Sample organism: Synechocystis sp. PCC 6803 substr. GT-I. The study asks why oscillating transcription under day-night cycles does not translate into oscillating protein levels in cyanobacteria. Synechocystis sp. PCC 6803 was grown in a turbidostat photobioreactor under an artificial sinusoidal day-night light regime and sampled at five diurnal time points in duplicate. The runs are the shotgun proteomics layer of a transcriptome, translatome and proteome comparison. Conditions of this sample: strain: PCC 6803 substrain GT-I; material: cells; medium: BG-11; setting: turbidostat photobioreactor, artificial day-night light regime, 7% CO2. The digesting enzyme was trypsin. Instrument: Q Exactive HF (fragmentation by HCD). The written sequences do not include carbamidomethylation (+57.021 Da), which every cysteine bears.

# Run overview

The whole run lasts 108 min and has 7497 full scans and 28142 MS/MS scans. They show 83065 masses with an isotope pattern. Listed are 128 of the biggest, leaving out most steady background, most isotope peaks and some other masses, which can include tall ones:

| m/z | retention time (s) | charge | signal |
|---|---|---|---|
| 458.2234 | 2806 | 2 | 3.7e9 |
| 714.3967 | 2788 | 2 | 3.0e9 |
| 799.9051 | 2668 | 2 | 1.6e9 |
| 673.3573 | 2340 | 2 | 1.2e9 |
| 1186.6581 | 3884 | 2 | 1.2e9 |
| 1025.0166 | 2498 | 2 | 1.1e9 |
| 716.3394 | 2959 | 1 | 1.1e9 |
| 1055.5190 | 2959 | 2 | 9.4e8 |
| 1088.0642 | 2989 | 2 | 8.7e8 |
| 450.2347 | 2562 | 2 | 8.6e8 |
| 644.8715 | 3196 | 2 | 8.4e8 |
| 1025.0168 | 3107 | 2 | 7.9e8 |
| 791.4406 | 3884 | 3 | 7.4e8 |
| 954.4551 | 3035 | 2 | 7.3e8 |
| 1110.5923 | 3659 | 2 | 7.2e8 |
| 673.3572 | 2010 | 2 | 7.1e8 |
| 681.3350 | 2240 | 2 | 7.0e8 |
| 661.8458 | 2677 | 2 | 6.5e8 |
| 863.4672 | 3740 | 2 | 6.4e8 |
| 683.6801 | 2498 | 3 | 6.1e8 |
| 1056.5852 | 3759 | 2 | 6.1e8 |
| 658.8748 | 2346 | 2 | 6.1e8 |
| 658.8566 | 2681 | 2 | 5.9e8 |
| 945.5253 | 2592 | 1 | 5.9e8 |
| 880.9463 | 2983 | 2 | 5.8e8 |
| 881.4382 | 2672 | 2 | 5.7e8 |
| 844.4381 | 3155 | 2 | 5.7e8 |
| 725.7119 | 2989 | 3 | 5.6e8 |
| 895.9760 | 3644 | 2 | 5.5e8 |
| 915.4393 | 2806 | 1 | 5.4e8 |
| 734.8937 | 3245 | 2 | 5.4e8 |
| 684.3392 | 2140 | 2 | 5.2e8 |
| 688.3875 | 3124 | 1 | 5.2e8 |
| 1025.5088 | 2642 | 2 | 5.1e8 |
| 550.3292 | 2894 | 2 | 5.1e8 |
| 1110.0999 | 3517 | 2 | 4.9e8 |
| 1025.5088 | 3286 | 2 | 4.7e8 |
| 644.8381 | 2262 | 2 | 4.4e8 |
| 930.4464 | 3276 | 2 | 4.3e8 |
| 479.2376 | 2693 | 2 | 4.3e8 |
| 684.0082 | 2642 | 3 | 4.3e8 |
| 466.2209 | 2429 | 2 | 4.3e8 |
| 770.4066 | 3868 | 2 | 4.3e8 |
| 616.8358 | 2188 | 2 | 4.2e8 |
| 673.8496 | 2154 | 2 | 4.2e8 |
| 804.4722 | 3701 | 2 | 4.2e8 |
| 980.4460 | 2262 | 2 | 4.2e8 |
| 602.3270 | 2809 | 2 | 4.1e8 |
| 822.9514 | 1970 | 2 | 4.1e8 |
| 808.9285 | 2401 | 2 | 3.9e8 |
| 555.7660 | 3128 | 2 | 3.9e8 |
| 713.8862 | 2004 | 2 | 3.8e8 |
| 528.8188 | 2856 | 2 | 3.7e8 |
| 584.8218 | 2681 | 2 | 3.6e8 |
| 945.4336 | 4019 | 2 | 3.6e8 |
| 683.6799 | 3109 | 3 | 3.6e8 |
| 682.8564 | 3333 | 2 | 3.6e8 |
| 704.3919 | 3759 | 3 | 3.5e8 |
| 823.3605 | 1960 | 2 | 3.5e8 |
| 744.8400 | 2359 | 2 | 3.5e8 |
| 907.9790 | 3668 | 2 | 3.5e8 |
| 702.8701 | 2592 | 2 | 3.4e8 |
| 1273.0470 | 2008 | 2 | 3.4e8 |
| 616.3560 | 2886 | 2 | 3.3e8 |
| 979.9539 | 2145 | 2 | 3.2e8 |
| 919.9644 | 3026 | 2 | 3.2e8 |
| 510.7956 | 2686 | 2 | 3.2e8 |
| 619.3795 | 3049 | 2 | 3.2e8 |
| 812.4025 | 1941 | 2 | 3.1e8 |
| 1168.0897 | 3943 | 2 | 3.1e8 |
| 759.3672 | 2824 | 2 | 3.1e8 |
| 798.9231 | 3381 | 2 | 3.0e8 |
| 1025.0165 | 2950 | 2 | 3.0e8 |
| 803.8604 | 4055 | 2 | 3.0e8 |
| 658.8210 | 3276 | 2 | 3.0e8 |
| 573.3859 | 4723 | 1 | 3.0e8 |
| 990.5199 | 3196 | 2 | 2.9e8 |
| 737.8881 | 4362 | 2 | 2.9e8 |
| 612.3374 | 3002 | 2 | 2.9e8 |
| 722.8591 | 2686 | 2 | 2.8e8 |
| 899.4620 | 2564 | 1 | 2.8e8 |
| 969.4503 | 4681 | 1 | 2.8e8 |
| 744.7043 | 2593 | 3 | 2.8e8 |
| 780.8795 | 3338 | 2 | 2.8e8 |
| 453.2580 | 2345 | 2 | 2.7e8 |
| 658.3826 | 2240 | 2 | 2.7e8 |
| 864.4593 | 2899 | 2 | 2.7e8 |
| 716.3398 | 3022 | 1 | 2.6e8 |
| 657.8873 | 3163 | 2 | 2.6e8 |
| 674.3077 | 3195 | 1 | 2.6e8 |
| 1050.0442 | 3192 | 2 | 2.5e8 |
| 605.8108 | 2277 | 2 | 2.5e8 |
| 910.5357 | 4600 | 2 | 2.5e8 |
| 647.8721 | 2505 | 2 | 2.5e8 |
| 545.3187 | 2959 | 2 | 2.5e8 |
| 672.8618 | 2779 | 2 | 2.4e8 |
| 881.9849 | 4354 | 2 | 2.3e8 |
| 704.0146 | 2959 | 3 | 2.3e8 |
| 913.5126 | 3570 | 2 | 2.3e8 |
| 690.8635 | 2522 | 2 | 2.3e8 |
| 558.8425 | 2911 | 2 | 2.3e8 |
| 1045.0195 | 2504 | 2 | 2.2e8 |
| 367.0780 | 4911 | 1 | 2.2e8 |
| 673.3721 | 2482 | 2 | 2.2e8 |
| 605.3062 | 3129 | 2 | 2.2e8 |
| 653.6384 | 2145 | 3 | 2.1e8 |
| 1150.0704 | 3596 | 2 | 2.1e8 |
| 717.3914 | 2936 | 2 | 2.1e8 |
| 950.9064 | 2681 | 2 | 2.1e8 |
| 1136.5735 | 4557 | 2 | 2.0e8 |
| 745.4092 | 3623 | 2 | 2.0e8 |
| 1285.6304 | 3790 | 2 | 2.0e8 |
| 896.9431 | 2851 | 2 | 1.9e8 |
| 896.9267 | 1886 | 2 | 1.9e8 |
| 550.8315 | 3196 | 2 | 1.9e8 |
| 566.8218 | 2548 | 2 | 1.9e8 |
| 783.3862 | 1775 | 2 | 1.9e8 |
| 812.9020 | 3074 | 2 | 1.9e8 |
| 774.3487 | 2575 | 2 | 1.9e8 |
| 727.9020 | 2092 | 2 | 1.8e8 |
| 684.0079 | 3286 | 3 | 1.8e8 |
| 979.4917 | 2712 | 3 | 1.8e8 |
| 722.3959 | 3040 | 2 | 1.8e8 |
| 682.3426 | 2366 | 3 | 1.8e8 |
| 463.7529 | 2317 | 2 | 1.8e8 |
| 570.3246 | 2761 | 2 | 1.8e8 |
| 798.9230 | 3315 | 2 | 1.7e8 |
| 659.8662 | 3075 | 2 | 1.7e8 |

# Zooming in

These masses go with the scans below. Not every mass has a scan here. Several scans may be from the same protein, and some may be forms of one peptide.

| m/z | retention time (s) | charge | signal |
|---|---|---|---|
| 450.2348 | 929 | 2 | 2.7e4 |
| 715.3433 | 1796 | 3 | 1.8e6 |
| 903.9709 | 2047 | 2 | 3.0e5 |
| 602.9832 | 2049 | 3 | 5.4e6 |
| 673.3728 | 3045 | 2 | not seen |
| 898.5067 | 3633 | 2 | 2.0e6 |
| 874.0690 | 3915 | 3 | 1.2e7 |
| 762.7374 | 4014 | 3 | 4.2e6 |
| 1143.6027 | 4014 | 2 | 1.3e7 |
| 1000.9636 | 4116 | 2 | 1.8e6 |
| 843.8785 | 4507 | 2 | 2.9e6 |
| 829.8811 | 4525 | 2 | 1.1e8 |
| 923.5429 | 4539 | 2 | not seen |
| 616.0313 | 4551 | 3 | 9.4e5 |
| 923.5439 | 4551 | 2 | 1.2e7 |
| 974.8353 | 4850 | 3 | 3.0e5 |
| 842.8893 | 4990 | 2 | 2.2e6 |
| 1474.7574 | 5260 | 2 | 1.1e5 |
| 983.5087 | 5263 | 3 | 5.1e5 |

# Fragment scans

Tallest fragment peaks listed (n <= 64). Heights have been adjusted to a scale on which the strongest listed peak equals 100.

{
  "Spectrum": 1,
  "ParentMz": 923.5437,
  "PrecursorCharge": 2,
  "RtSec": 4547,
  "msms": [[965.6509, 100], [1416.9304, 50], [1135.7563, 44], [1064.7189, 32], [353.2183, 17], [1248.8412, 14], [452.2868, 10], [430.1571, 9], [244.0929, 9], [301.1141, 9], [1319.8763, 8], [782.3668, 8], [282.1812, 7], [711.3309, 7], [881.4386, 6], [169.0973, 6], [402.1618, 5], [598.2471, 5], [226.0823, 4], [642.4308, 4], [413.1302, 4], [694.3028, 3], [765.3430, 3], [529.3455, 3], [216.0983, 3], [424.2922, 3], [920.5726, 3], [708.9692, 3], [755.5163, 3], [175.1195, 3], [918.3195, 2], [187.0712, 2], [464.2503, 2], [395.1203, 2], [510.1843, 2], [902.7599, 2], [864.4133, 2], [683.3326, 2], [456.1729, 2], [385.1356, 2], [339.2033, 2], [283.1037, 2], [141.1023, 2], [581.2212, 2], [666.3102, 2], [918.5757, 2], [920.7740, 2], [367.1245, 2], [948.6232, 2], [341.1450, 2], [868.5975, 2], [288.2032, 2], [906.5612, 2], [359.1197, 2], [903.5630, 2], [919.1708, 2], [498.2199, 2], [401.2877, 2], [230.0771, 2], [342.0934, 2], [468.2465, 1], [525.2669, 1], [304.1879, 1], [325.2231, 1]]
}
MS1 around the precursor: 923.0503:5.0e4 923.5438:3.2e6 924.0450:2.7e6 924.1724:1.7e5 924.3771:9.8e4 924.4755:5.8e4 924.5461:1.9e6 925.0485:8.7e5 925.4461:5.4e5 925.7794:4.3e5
Candidate: AN[+0.9840]NEPALAVPLLLQIIR [high, 95%]
From: Slr1160 protein (slr1160, P74233)
Assignments:
y8+	965.6509
y13+	1416.9304
y10+	1135.7563
y9+	1064.7189
int. PALA	353.2183
y11+	1248.8412
int. PALAV	452.2868
b4+	430.1571
int. NE	244.0929
b3+	301.1141
y12+	1319.8763
b8+	782.3668
int. PAL	282.1812
b7+	711.3309
b9+	881.4386
int. PA	169.0973
a4+	402.1618
b6+	598.2471
int. NE-H2O	226.0823
y5+	642.4308
b4-NH3+	413.1302
b7-NH3+	694.3028
b8-NH3+	765.3430
y4+	529.3455
int. NE-CO	216.0983
y13++	708.9692
y6+	755.5163
y1+	175.1195
b2+	187.0712
b5-NH3+	510.1843
b9-NH3+	864.4133
a7+	683.3326
int. N[+0.9840]NEP	456.1729
b3-H2O+	283.1037
int. PA-CO	141.1023
b6-NH3+	581.2212
y8-NH3+	948.6232
int. NEP	341.1450
y7+	868.5975
y2+	288.2032
int. N[+0.9840]NE	359.1197
y3+	401.2877
int. N[+0.9840]N	230.0771

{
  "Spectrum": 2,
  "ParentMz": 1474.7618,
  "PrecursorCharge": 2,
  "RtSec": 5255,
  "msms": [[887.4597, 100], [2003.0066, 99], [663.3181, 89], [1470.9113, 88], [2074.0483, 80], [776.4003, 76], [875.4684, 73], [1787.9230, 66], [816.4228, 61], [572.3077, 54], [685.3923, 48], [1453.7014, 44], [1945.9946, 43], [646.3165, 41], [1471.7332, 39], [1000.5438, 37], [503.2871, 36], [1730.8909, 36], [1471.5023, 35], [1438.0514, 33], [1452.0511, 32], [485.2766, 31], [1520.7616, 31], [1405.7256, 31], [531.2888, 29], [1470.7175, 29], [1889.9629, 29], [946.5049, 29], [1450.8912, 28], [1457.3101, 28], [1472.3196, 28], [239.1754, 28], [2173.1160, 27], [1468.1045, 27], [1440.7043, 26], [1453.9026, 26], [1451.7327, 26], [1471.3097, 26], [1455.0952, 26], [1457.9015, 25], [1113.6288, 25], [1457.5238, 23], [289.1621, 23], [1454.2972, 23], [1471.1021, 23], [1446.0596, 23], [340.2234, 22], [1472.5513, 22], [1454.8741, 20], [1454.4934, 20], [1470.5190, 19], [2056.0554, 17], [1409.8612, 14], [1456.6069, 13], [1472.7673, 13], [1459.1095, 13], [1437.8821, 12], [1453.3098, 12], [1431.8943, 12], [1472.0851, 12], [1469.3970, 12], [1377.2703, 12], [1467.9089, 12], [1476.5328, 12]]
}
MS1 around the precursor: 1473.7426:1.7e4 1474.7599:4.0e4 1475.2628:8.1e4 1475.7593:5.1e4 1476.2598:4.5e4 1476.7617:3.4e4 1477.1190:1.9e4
Candidate: [+26.0157]-IVTYCLVAGGTGPLDEYLIAGIDEINR [high, 90%]
From: C-phycocyanin alpha subunit (cpcA, Q54715)
Assignments:
y8+	887.4597
y19+	2003.0066
b5+	663.3181
y20+	2074.0483
b6+	776.4003
b7+	875.4684
y16+	1787.9230
y7+	816.4228
y18+	1945.9946
y5+	646.3165
y9+	1000.5438
b4+	503.2871
y15+	1730.8909
b4-H2O+	485.2766
y13+	1520.7616
y12+	1405.7256
y4+	531.2888
b8+	946.5049
b2+	239.1754
y21+	2173.1160
y10+	1113.6288
y2+	289.1621
b3+	340.2234

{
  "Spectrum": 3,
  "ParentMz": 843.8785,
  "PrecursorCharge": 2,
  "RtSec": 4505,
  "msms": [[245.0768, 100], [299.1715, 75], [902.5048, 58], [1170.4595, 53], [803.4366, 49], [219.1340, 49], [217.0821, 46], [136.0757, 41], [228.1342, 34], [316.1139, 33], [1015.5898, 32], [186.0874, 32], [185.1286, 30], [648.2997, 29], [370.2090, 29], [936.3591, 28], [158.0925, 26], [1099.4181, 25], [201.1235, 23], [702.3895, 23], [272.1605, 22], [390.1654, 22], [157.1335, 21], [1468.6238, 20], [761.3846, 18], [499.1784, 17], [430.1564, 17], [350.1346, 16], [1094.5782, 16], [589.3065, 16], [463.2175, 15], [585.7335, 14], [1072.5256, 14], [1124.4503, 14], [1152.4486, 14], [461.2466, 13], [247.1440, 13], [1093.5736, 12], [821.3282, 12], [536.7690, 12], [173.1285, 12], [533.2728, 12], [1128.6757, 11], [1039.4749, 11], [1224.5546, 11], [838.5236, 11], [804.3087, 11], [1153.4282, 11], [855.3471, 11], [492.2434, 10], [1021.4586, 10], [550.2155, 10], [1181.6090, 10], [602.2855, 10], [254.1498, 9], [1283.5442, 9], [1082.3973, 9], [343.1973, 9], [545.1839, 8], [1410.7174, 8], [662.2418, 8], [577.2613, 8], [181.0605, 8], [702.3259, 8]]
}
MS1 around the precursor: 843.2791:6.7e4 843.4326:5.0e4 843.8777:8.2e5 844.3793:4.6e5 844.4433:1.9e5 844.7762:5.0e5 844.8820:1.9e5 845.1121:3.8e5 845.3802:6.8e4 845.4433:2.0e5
Candidate: DEANS[+27.9949]YLDYAINALS [low, 55%]
From: C-phycocyanin alpha subunit (cpcA, Q54715), if the peptide is right
Assignments:
b2+	245.0768
int. AIN	299.1715
b10+	1170.4595
y2+	219.1340
a2+	217.0821
imm. Y	136.0757
b3+	316.1139
int. AINA	370.2090
b8+	936.3591
b9+	1099.4181
y2-H2O+	201.1235
y3-H2O+	272.1605
b13+	1468.6238
b4+	430.1564
int. DYA	350.1346
int. LDYA	463.2175
b10-H2O+	1152.4486
b7+	821.3282
b7-NH3+	804.3087
b10-NH3+	1153.4282
b11+	1283.5442
b9-NH3+	1082.3973
b5+	545.1839

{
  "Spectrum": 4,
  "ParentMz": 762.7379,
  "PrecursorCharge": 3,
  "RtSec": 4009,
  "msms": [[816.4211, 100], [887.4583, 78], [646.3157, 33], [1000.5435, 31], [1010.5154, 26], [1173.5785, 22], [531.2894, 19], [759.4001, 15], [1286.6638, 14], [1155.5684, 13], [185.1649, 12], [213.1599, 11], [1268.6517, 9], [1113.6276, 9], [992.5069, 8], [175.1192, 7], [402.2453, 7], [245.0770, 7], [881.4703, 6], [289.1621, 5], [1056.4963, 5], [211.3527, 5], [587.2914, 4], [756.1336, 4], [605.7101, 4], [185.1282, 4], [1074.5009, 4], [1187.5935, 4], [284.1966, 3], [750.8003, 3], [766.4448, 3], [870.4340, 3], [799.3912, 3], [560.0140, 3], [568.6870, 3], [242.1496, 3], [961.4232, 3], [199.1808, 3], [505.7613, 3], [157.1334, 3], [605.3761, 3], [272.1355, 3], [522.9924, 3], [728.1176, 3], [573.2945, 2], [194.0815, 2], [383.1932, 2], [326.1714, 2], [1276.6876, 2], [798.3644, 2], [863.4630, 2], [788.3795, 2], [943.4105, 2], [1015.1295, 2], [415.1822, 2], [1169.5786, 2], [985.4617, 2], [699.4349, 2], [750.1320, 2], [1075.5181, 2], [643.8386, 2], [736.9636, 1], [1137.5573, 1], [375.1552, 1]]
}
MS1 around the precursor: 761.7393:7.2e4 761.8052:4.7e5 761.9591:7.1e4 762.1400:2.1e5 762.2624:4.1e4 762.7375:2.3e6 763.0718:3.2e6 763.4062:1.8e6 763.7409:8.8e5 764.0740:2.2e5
Relative to scan 2, this peptide measures about 662.32 Da lighter. Shared peaks include that scan's y2+, y4+, y5+, y7+, y8+, y9+ and y10+.
Candidate: LVAGGTGPLDEYLIAGIDEINR [very high, 99%]
From: C-phycocyanin alpha subunit (cpcA, Q54715)
Assignments:
y7+	816.4211
y8+	887.4583
y5+	646.3157
y9+	1000.5435
b11+	1010.5154
b12+	1173.5785
y4+	531.2894
y6+	759.4001
b13+	1286.6638
b12-H2O+	1155.5684
a2+	185.1649
b2+	213.1599
b13-H2O+	1268.6517
y10+	1113.6276
b11-H2O+	992.5069
y1+	175.1192
y3+	402.2453
int. DE	245.0770
b10+	881.4703
y2+	289.1621
int. IA	185.1282
b3+	284.1966
b9+	766.4448
y8-NH3+	870.4340
y7-NH3+	799.3912
int. IAG	242.1496
int. IA-CO	157.1334
y2-NH3+	272.1355
int. GPLD	383.1932
int. PLD	326.1714
y11+	1276.6876
b10-H2O+	863.4630
int. GIDE	415.1822

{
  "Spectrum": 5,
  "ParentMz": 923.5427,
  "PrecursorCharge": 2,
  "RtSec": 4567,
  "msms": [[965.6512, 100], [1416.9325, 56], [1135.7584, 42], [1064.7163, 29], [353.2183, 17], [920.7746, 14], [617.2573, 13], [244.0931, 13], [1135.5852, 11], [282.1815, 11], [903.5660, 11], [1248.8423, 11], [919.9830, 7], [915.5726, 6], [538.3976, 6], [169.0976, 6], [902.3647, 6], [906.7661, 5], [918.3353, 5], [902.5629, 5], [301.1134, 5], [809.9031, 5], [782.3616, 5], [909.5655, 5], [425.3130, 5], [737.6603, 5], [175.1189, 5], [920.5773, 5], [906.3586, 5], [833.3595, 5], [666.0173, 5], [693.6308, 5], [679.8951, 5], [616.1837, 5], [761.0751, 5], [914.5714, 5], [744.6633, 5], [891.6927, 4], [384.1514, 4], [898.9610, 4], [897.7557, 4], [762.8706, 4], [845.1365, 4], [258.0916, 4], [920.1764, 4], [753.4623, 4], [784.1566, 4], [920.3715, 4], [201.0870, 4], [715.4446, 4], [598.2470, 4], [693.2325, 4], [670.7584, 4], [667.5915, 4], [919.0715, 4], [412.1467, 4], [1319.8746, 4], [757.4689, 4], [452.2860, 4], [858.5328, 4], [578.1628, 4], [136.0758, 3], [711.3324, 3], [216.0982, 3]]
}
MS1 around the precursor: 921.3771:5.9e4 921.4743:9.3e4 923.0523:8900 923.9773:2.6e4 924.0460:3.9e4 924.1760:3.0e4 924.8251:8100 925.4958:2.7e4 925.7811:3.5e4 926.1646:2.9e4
The same precursor as scan 1 and at about the same time. Recurring here: that scan's b8+, y1+, y8+, y9+, y10+, y11+, y12+ and y13+.
Candidate: AN[+0.9840]NEPALAVPLLLQIIR [low, 60%]; else ANN[+0.9840]EPALAVPLLLQIIR [low, 40%]
From: Slr1160 protein (slr1160, P74233)
Assignments, taking the likeliest candidate:
y8+	965.6512
y13+	1416.9325
y10+	1135.7584
y9+	1064.7163
int. PALA	353.2183
int. NE	244.0931
int. PAL	282.1815
y11+	1248.8423
int. PA	169.0976
b3+	301.1134
b8+	782.3616
y1+	175.1189
b6+	598.2470
b4-H2O+	412.1467
y12+	1319.8746
int. PALAV	452.2860
b7+	711.3324
int. NE-CO	216.0982

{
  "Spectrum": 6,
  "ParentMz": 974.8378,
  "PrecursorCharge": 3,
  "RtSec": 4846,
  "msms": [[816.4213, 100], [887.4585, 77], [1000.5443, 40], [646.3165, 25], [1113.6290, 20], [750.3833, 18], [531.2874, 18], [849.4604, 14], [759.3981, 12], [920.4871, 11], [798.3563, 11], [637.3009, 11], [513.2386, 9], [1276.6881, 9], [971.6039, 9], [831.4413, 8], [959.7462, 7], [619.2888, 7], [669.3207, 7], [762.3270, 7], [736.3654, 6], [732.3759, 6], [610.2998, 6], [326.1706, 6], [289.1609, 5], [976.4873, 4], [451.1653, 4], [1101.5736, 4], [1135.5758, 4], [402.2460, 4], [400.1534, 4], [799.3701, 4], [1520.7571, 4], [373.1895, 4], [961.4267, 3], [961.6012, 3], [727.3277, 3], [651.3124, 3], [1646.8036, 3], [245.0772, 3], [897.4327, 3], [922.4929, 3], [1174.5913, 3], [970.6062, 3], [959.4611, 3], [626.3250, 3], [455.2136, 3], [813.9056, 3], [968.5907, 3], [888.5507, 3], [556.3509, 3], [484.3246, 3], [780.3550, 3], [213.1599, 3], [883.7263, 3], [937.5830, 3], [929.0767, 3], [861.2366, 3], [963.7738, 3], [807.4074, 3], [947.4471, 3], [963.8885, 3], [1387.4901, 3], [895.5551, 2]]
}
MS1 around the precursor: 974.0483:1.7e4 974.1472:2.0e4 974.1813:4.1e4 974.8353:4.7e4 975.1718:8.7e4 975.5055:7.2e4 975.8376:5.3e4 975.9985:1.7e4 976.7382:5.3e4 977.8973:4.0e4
Against scan 2, this peptide measures about 26.02 Da lighter. Shared peaks include that scan's y2+, y4+, y5+, y7+, y8+, y9+, y10+ and y13+. Moved by the same mass: scan 2's b2+ to 213.1599, b5+ to 637.3009, b6+ to 750.3833, b7+ to 849.4604, b8+ to 920.4871.
Candidate: IVTYCLVAGGTGPLDEYLIAGIDEINR [very high, 99%]
From: C-phycocyanin alpha subunit (cpcA, Q54715)
Assignments:
y7+	816.4213
y8+	887.4585
y9+	1000.5443
y5+	646.3165
y10+	1113.6290
b6+	750.3833
y4+	531.2874
b7+	849.4604
y6+	759.3981
b8+	920.4871
b5+	637.3009
y11+	1276.6881
b7-H2O+	831.4413
b5-H2O+	619.2888
b6-H2O+	732.3759
int. PLD	326.1706
y2+	289.1609
b11+	1135.5758
y3+	402.2460
y13+	1520.7571
int. CLV	373.1895
b16+	1646.8036
int. DE	245.0772
b12-H2O+	1174.5913
int. PLDE	455.2136
b2+	213.1599

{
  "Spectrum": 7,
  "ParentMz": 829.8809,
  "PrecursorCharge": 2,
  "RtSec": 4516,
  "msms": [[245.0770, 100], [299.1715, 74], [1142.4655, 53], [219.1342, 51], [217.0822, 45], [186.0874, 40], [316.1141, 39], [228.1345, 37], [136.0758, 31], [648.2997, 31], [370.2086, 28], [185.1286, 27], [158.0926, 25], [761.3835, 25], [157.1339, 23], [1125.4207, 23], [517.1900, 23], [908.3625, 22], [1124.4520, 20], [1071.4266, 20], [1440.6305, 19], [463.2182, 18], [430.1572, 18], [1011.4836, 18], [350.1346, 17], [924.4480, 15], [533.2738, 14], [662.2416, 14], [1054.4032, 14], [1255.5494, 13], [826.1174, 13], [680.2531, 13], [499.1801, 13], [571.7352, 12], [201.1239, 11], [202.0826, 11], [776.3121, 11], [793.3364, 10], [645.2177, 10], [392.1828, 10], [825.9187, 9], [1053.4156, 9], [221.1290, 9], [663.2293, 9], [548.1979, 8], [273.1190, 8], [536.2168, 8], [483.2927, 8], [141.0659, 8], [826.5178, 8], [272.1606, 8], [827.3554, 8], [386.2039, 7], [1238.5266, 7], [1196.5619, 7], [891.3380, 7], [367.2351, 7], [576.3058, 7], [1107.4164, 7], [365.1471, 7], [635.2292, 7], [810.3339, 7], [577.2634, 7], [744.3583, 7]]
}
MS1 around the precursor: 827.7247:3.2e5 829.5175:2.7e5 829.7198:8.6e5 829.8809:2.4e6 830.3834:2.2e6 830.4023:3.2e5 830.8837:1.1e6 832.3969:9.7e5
Candidate: DEANSYLDYAINALS [very high, 99%]
From: C-phycocyanin alpha subunit (cpcA, Q54715)
Assignments:
b2+	245.0770
int. AIN	299.1715
b10+	1142.4655
y2+	219.1342
a2+	217.0822
int. AN	186.0874
b3+	316.1141
int. IN	228.1345
imm. Y	136.0758
int. AINA	370.2086
int. AI	185.1286
int. AN-CO	158.0926
int. AI-CO	157.1339
b5+	517.1900
b8+	908.3625
b10-H2O+	1124.4520
b9+	1071.4266
b13+	1440.6305
int. LDYA	463.2182
b4+	430.1572
int. DYA	350.1346
b6-H2O+	662.2416
b9-NH3+	1054.4032
b11+	1255.5494
b6+	680.2531
b5-H2O+	499.1801
y2-H2O+	201.1239
int. NS	202.0826
b7-NH3+	776.3121
b7+	793.3364
int. YLD	392.1828
b9-H2O+	1053.4156
b6-NH3+	663.2293
int. ANS	273.1190
y3-H2O+	272.1606
y4-H2O+	386.2039
b11-NH3+	1238.5266
b8-NH3+	891.3380
int. NSY	365.1471

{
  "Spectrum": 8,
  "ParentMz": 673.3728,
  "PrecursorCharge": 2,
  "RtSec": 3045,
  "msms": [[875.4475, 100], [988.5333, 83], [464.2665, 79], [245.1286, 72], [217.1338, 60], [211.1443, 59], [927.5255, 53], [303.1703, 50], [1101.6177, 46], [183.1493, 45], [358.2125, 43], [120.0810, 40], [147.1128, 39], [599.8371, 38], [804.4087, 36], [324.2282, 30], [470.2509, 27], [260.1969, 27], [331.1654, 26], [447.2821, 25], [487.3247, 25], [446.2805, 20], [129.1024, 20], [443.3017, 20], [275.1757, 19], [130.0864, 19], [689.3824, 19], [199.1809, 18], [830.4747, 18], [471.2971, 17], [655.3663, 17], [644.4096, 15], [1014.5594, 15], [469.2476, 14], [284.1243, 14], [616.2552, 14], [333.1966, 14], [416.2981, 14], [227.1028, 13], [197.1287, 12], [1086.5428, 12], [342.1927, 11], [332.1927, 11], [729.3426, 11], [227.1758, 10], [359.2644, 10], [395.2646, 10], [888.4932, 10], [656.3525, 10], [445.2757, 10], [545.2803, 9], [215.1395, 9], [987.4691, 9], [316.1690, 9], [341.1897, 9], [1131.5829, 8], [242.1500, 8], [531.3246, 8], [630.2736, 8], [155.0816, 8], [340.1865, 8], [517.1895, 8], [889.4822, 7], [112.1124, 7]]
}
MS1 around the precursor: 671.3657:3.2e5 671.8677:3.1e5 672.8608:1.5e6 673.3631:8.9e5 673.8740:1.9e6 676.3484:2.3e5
Candidate: FPLLADSDGAVIK [very high, 99%]
From: thioredoxin-dependent peroxiredoxin (bcp, P72719)
Assignments:
y9+	875.4475
y10+	988.5333
b2+	245.1286
a2+	217.1338
int. PL	211.1443
y11+	1101.6177
int. PL-CO	183.1493
b3+	358.2125
imm. F	120.0810
y1+	147.1128
y12++	599.8371
y8+	804.4087
int. PLL	324.2282
y2+	260.1969
y5+	487.3247
y1-H2O+	129.1024
a4+	443.3017
y1-NH3+	130.0864
y7+	689.3824
int. LL-CO	199.1809
b4+	471.2971
b11+	1086.5428
int. LL	227.1758
y3+	359.2644
int. PLLA	395.2646
b10+	987.4691

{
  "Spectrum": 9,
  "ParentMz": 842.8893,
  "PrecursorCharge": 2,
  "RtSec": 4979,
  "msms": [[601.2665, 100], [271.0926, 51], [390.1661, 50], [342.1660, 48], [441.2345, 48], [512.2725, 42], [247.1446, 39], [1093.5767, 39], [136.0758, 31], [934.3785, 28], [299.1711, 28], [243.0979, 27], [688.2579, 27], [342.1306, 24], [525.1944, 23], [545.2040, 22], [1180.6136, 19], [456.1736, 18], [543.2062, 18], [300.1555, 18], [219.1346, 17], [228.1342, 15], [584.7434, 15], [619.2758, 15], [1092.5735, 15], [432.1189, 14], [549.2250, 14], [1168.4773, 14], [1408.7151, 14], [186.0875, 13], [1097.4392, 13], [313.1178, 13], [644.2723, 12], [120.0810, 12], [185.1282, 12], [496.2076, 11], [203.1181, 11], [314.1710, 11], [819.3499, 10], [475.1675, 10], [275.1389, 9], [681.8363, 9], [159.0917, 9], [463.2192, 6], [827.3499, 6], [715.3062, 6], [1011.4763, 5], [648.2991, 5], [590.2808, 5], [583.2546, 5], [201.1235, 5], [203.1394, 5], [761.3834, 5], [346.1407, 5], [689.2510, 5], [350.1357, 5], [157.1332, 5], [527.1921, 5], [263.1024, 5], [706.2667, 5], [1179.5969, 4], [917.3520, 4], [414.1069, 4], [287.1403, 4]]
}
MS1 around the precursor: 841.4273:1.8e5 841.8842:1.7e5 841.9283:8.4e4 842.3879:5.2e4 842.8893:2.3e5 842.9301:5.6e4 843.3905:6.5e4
Compared with scan 7, this peptide measures about 26.02 Da heavier. The peaks in common include that scan's y2+. Shifted by that mass: scan 7's b2+ to 271.0926, b3+ to 342.1306, b4+ to 456.1736, b5+ to 543.2062, b6+ to 706.2667.
Candidate: [+26.0157]-DEANSYLDYAINALS [high, 85%]
From: C-phycocyanin alpha subunit (cpcA, Q54715)
Assignments:
b2+	271.0926
imm. Y	136.0758
b8+	934.3785
int. AIN	299.1711
a2+	243.0979
b6-H2O+	688.2579
b3+	342.1306
b5-H2O+	525.1944
b4+	456.1736
b5+	543.2062
y2+	219.1346
b10+	1168.4773
b9+	1097.4392
b7+	819.3499
int. LDYA	463.2192
y2-H2O+	201.1235
b6-NH3+	689.2510
int. DYA	350.1357
b6+	706.2667
b8-NH3+	917.3520

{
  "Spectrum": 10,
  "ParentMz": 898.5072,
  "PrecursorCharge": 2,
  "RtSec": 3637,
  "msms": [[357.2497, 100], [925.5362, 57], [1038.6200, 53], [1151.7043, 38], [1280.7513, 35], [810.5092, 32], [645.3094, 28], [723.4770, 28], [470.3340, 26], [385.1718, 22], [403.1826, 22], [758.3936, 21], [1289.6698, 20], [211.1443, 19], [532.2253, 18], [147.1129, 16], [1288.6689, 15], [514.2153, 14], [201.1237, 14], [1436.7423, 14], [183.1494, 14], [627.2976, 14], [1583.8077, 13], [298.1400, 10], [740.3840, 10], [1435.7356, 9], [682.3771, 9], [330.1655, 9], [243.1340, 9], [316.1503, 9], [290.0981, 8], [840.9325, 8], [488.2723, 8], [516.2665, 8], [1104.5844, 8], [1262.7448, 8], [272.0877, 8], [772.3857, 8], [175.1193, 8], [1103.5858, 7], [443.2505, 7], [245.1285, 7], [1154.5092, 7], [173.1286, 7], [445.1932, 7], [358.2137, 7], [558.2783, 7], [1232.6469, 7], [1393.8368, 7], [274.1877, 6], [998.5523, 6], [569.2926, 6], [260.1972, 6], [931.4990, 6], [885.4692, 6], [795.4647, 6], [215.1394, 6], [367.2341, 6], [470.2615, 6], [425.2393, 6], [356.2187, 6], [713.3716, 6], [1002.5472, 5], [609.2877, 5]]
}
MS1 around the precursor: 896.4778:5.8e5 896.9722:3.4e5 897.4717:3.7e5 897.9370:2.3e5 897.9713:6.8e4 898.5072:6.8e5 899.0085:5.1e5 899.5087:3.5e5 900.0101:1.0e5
Candidate: ISDSLELLDSPGVIPLK [very high, 99%]
From: Ribosome biogenesis GTPase A (slr0267, P73885)
Assignments:
y3+	357.2497
y9+	925.5362
y10+	1038.6200
y11+	1151.7043
y12+	1280.7513
y8+	810.5092
b6+	645.3094
y7+	723.4770
y4+	470.3340
b4-H2O+	385.1718
b4+	403.1826
b7+	758.3936
int. IP	211.1443
y1+	147.1129
b2+	201.1237
int. IP-CO	183.1494
b6-H2O+	627.2976
b3-H2O+	298.1400
b7-H2O+	740.3840
int. SLE	330.1655
int. LE	243.1340
b3+	316.1503
int. SDS	290.0981
a5+	488.2723
b5+	516.2665
y12-H2O+	1262.7448
int. SDS-H2O	272.0877
int. SLEL	443.2505
a2+	173.1286
int. DSLE	445.1932
y13+	1393.8368
y2+	260.1972
int. LE-CO	215.1394
int. PGVI	367.2341
int. LEL	356.2187

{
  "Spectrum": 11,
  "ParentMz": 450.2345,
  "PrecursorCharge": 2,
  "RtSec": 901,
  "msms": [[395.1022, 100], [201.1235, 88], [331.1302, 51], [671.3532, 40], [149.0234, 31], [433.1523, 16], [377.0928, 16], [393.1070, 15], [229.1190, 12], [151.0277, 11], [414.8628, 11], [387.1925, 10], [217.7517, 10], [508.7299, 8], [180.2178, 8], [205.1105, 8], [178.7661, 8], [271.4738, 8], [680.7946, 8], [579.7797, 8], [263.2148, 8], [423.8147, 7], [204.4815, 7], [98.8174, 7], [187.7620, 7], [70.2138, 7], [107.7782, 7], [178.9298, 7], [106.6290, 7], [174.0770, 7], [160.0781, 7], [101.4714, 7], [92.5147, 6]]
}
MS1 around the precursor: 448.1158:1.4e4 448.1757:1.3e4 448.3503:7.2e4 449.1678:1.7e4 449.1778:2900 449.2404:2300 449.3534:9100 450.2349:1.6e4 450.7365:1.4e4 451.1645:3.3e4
Candidate: DIGYYLR [low, 60%]
From: C-phycocyanin alpha subunit (cpcA, Q54715), if the peptide is right
Assignments:
a2+	201.1235
y5+	671.3532
b2+	229.1190

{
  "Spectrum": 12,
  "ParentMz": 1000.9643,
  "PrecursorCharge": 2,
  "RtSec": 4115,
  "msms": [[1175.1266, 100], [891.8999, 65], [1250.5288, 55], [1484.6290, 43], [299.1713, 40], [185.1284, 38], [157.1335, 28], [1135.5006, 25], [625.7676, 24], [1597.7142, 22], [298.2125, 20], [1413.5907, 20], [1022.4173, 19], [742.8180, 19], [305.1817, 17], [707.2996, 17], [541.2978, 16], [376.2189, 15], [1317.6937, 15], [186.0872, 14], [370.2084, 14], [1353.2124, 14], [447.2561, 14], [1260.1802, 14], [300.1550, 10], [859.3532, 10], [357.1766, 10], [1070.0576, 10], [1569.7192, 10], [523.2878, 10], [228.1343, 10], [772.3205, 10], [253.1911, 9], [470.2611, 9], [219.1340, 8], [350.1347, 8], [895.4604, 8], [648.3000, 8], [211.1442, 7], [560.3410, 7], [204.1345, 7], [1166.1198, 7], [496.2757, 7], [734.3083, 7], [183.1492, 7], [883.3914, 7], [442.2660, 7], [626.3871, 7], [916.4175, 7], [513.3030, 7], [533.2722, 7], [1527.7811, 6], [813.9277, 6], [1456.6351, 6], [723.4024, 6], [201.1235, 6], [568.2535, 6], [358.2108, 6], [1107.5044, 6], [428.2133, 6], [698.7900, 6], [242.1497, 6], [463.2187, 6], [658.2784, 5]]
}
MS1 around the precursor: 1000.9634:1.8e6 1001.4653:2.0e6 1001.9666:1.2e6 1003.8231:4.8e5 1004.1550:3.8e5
Against scan 7, this peptide measures about 342.17 Da heavier. Shared peaks include scan 7's y2+. Moved by the same mass: scan 7's b3+ to 658.2784 (b6+ here), b4+ to 772.3205 (b7+ here), b5+ to 859.3532 (b8+ here), b6+ to 1022.4173 (b9+ here), b7+ to 1135.5006 (b10+ here).
Candidate: DARDEANSYLDYAINALS [very high, 99%]
From: C-phycocyanin alpha subunit (cpcA, Q54715)
Assignments:
b16++	891.8999
b11+	1250.5288
b13+	1484.6290
int. AIN	299.1713
b10+	1135.5006
b11++	625.7676
b14+	1597.7142
b12+	1413.5907
b9+	1022.4173
b13++	742.8180
b12++	707.2996
int. AINA	370.2084
b8+	859.3532
a14+	1569.7192
b7+	772.3205
y2+	219.1340
int. DYA	350.1347
b13-NH3++	734.3083
b16-NH3++	883.3914
a13+	1456.6351
y2-H2O+	201.1235
b10++	568.2535
a10+	1107.5044
b12-NH3++	698.7900
int. LDYA	463.2187
b6+	658.2784

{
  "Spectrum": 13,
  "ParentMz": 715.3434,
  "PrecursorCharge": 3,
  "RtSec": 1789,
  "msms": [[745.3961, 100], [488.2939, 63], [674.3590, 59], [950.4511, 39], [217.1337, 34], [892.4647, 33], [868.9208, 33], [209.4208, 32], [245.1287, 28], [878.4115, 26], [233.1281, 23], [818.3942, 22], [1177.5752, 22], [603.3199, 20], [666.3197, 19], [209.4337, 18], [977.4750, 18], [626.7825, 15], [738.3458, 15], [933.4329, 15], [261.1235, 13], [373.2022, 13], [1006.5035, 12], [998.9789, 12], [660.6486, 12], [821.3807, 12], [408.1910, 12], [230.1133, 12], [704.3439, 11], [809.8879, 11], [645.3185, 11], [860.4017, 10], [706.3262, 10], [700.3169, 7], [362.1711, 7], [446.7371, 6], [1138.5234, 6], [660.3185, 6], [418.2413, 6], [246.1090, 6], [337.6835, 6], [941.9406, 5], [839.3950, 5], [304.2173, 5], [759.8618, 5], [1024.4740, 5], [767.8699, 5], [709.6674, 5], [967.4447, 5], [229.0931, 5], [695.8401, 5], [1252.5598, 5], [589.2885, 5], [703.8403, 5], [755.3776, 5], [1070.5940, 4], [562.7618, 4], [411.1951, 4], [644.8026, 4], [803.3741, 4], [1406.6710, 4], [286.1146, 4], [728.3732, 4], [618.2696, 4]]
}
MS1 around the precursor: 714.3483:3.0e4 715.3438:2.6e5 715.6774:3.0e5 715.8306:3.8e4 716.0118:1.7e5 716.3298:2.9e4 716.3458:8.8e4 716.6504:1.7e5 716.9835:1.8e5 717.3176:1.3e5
Candidate: FPYTTQTQGNNFAADQRGK [very high, 99%]
From: C-phycocyanin alpha subunit (cpcA, Q54715)
Assignments:
y7+	745.3961
y4+	488.2939
y6+	674.3590
y17++	950.4511
a2+	217.1337
y8+	892.4647
y16++	868.9208
b2+	245.1287
int. PY-CO	233.1281
y15++	818.3942
y11+	1177.5752
y5+	603.3199
y18+++	666.3197
b6+	738.3458
int. PY	261.1235
y7++	373.2022
y9+	1006.5035
y18++	998.9789
b7-H2O+	821.3807
b3+	408.1910
int. TQ	230.1133
y15-NH3++	809.8879
y16-NH3++	860.4017
int. PYT	362.1711
y8++	446.7371
b10+	1138.5234
y6++	337.6835
y17-NH3++	941.9406
b7+	839.3950
b9+	1024.4740
y14++	767.8699
prec-NH3+++	709.6674
b8+	967.4447
int. NN	229.0931
b11+	1252.5598
y11++	589.2885
y13++	703.8403
y12-NH3++	644.8026
y13+	1406.6710
int. GNN	286.1146
y7-NH3+	728.3732

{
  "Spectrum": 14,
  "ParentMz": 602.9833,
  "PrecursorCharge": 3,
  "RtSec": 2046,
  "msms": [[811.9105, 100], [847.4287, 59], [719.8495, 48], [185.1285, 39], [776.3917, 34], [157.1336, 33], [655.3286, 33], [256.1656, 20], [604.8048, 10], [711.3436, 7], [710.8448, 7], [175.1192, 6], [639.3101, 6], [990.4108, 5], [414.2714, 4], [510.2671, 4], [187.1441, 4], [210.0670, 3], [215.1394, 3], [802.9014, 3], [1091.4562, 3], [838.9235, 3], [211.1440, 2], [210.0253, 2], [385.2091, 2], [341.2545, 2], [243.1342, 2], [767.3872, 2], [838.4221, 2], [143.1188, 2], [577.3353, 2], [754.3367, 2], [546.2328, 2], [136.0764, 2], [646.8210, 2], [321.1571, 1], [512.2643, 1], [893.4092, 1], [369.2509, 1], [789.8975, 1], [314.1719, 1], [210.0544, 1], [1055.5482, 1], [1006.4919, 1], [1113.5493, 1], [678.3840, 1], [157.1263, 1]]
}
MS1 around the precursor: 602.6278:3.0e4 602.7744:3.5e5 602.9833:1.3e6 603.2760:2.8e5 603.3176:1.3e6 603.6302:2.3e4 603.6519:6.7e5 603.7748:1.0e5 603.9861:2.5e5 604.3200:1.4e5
Candidate: IAALETGQLRDEATYR [very high, 99%]
From: Slr1160 protein (slr1160, P74233)
Assignments:
y14++	811.9105
y15++	847.4287
y12++	719.8495
b2+	185.1285
y13++	776.3917
a2+	157.1336
y11++	655.3286
b3+	256.1656
y10++	604.8048
y12-NH3++	711.3436
y12-H2O++	710.8448
y1+	175.1192
y5+	639.3101
y4+	510.2671
int. LE-CO	215.1394
y14-H2O++	802.9014
y15-NH3++	838.9235
int. AALE	385.2091
a4+	341.2545
int. LE	243.1342
b8-NH3+	767.3872
y15-H2O++	838.4221
y6+	754.3367
imm. Y	136.0764
y11-NH3++	646.8210
y2-NH3+	321.1571
y8++	512.2643
y7-NH3+	893.4092
b4+	369.2509
int. ALE	314.1719
y8-NH3+	1006.4919

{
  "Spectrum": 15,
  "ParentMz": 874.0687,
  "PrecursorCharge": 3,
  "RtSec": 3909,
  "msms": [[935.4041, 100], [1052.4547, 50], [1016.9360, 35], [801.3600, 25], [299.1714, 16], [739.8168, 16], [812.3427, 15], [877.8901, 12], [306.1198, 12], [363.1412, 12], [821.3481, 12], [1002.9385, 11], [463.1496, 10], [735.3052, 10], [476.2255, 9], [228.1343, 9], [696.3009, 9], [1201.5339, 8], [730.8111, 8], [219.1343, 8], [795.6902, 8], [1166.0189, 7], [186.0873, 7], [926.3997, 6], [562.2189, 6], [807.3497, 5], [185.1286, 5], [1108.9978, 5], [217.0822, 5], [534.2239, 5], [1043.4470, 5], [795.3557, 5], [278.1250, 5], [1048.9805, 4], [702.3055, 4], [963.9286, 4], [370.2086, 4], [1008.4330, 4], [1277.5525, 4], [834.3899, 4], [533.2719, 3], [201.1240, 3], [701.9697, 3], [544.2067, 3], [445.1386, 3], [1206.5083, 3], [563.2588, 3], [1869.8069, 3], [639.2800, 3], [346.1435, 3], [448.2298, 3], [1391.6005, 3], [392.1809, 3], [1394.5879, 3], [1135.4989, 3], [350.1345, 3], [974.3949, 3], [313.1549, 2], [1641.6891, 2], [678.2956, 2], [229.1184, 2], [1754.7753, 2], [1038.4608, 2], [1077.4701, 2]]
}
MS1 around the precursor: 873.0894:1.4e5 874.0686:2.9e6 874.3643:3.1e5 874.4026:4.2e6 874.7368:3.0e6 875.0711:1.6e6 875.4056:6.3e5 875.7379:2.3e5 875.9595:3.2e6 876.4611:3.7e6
Compared with scan 12, the neutral mass is about 619.27 Da heavier. Shared peaks include scan 12's y2+. Shifted by that mass, divided by the ion's charge: that scan's b6+ to 1277.5525 (b13+ here), b7+ to 1391.6005 (b14+ here), b9+ to 1641.6891 (b16+ here), b10+ to 1754.7753 (b17+ here), b10++ to 877.8901 (b17++ here).
Candidate: AN[-17.0265]HGLSGDARDEANSYLDYAINALS [moderate, 65%]
From: C-phycocyanin alpha subunit (cpcA, Q54715), if the peptide is right
Assignments:
b18++	935.4041
b20++	1052.4547
b19++	1016.9360
int. AIN	299.1714
b15++	739.8168
b16-H2O++	812.3427
b17++	877.8901
b3+	306.1198
b4+	363.1412
b16++	821.3481
b8+	735.3052
b5+	476.2255
int. IN	228.1343
b14++	696.3009
b23++	1201.5339
b15-H2O++	730.8111
y2+	219.1343
b22++	1166.0189
int. AN	186.0873
b18-H2O++	926.3997
int. AI	185.1286
b21++	1108.9978
b20-H2O++	1043.4470
a3+	278.1250
int. AINA	370.2086
b13+	1277.5525
y2-H2O+	201.1240
b12+	1206.5083
b6+	563.2588
b18+	1869.8069
b13++	639.2800
a5+	448.2298
b14+	1391.6005
int. YLD	392.1809
int. DYA	350.1345
b16+	1641.6891
int. LD	229.1184
b17+	1754.7753
b11+	1077.4701

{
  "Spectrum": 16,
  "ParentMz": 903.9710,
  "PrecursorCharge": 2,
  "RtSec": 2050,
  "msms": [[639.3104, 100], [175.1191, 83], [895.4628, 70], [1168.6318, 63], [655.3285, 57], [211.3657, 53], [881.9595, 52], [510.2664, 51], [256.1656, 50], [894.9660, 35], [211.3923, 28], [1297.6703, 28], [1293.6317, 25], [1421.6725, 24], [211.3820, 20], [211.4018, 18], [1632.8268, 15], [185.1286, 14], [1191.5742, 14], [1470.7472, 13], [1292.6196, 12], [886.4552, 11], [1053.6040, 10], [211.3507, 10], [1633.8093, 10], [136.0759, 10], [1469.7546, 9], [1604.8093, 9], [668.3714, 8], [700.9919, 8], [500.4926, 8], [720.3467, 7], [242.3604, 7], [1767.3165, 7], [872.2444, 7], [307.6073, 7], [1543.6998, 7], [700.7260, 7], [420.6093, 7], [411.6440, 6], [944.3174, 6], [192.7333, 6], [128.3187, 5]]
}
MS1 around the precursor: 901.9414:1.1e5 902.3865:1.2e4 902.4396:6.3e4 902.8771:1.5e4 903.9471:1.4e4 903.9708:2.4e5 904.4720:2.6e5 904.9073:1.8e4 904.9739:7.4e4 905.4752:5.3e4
Same neutral mass as scan 14, at another charge and at about the same time. Recurring here: scan 14's b2+, b3+, y1+, y4+, y5+ and y11++.
Candidate: IAALETGQLRDEATYR [very high, 99%]
From: Slr1160 protein (slr1160, P74233)
Assignments:
y5+	639.3104
y1+	175.1191
prec-NH3++	895.4628
b11+	1168.6318
y11++	655.3285
y4+	510.2664
b3+	256.1656
prec-H2O++	894.9660
b12+	1297.6703
y12-NH3+	1421.6725
b15+	1632.8268
b2+	185.1286
y10-NH3+	1191.5742
b14+ M+1	1470.7472
y11-NH3+	1292.6196
b10+	1053.6040
imm. Y	136.0759
b14+	1469.7546
y14-H2O+	1604.8093

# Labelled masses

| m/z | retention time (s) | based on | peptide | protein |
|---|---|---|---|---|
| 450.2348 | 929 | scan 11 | DIGYYLR (uncertain) | cpcA, if the peptide is right |
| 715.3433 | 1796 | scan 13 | FPYTTQTQGNNFAADQRGK | cpcA |
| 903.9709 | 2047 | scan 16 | IAALETGQLRDEATYR | Slr1160 protein (P74233) |
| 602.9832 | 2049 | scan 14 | IAALETGQLRDEATYR | Slr1160 protein (P74233) |
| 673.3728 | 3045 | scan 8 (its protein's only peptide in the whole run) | FPLLADSDGAVIK | bcp (rests on one peptide) |
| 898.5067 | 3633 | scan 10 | ISDSLELLDSPGVIPLK | Ribosome biogenesis GTPase A (P73885) |
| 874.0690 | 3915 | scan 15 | AN[-17.0265]HGLSGDARDEANSYLDYAINALS (uncertain) | cpcA, if the peptide is right |
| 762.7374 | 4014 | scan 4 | LVAGGTGPLDEYLIAGIDEINR | cpcA |
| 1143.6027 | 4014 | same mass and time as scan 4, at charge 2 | LVAGGTGPLDEYLIAGIDEINR | cpcA |
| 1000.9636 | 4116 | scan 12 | DARDEANSYLDYAINALS | cpcA |
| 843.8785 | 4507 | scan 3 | DEANS[+27.9949]YLDYAINALS (uncertain) | cpcA, if the peptide is right |
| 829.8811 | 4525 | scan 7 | DEANSYLDYAINALS | cpcA |
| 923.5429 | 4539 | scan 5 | AN[+0.9840]NEPALAVPLLLQIIR (site uncertain) | Slr1160 protein (P74233) |
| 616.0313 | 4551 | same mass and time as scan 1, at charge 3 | AN[+0.9840]NEPALAVPLLLQIIR | Slr1160 protein (P74233) |
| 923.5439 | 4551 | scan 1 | AN[+0.9840]NEPALAVPLLLQIIR | Slr1160 protein (P74233) |
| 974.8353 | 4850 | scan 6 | IVTYCLVAGGTGPLDEYLIAGIDEINR | cpcA |
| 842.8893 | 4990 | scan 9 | [+26.0157]-DEANSYLDYAINALS | cpcA |
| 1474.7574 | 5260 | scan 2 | [+26.0157]-IVTYCLVAGGTGPLDEYLIAGIDEINR | cpcA |
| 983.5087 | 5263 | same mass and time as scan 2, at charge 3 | [+26.0157]-IVTYCLVAGGTGPLDEYLIAGIDEINR | cpcA |

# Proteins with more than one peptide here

- Scans 1, 5, 14 and 16: 2 peptides of Slr1160 protein (slr1160, P74233). These scans cover residues 122-137 and 144-160 of its 204 residues.
- Scans 2, 4, 6, 7, 9, 12 and 13: 5 peptides of C-phycocyanin alpha subunit (cpcA, Q54715). These scans cover residues 63-81, 94-120 and 145-162 of its 162 residues. Scans 3, 11 and 15 may belong here too.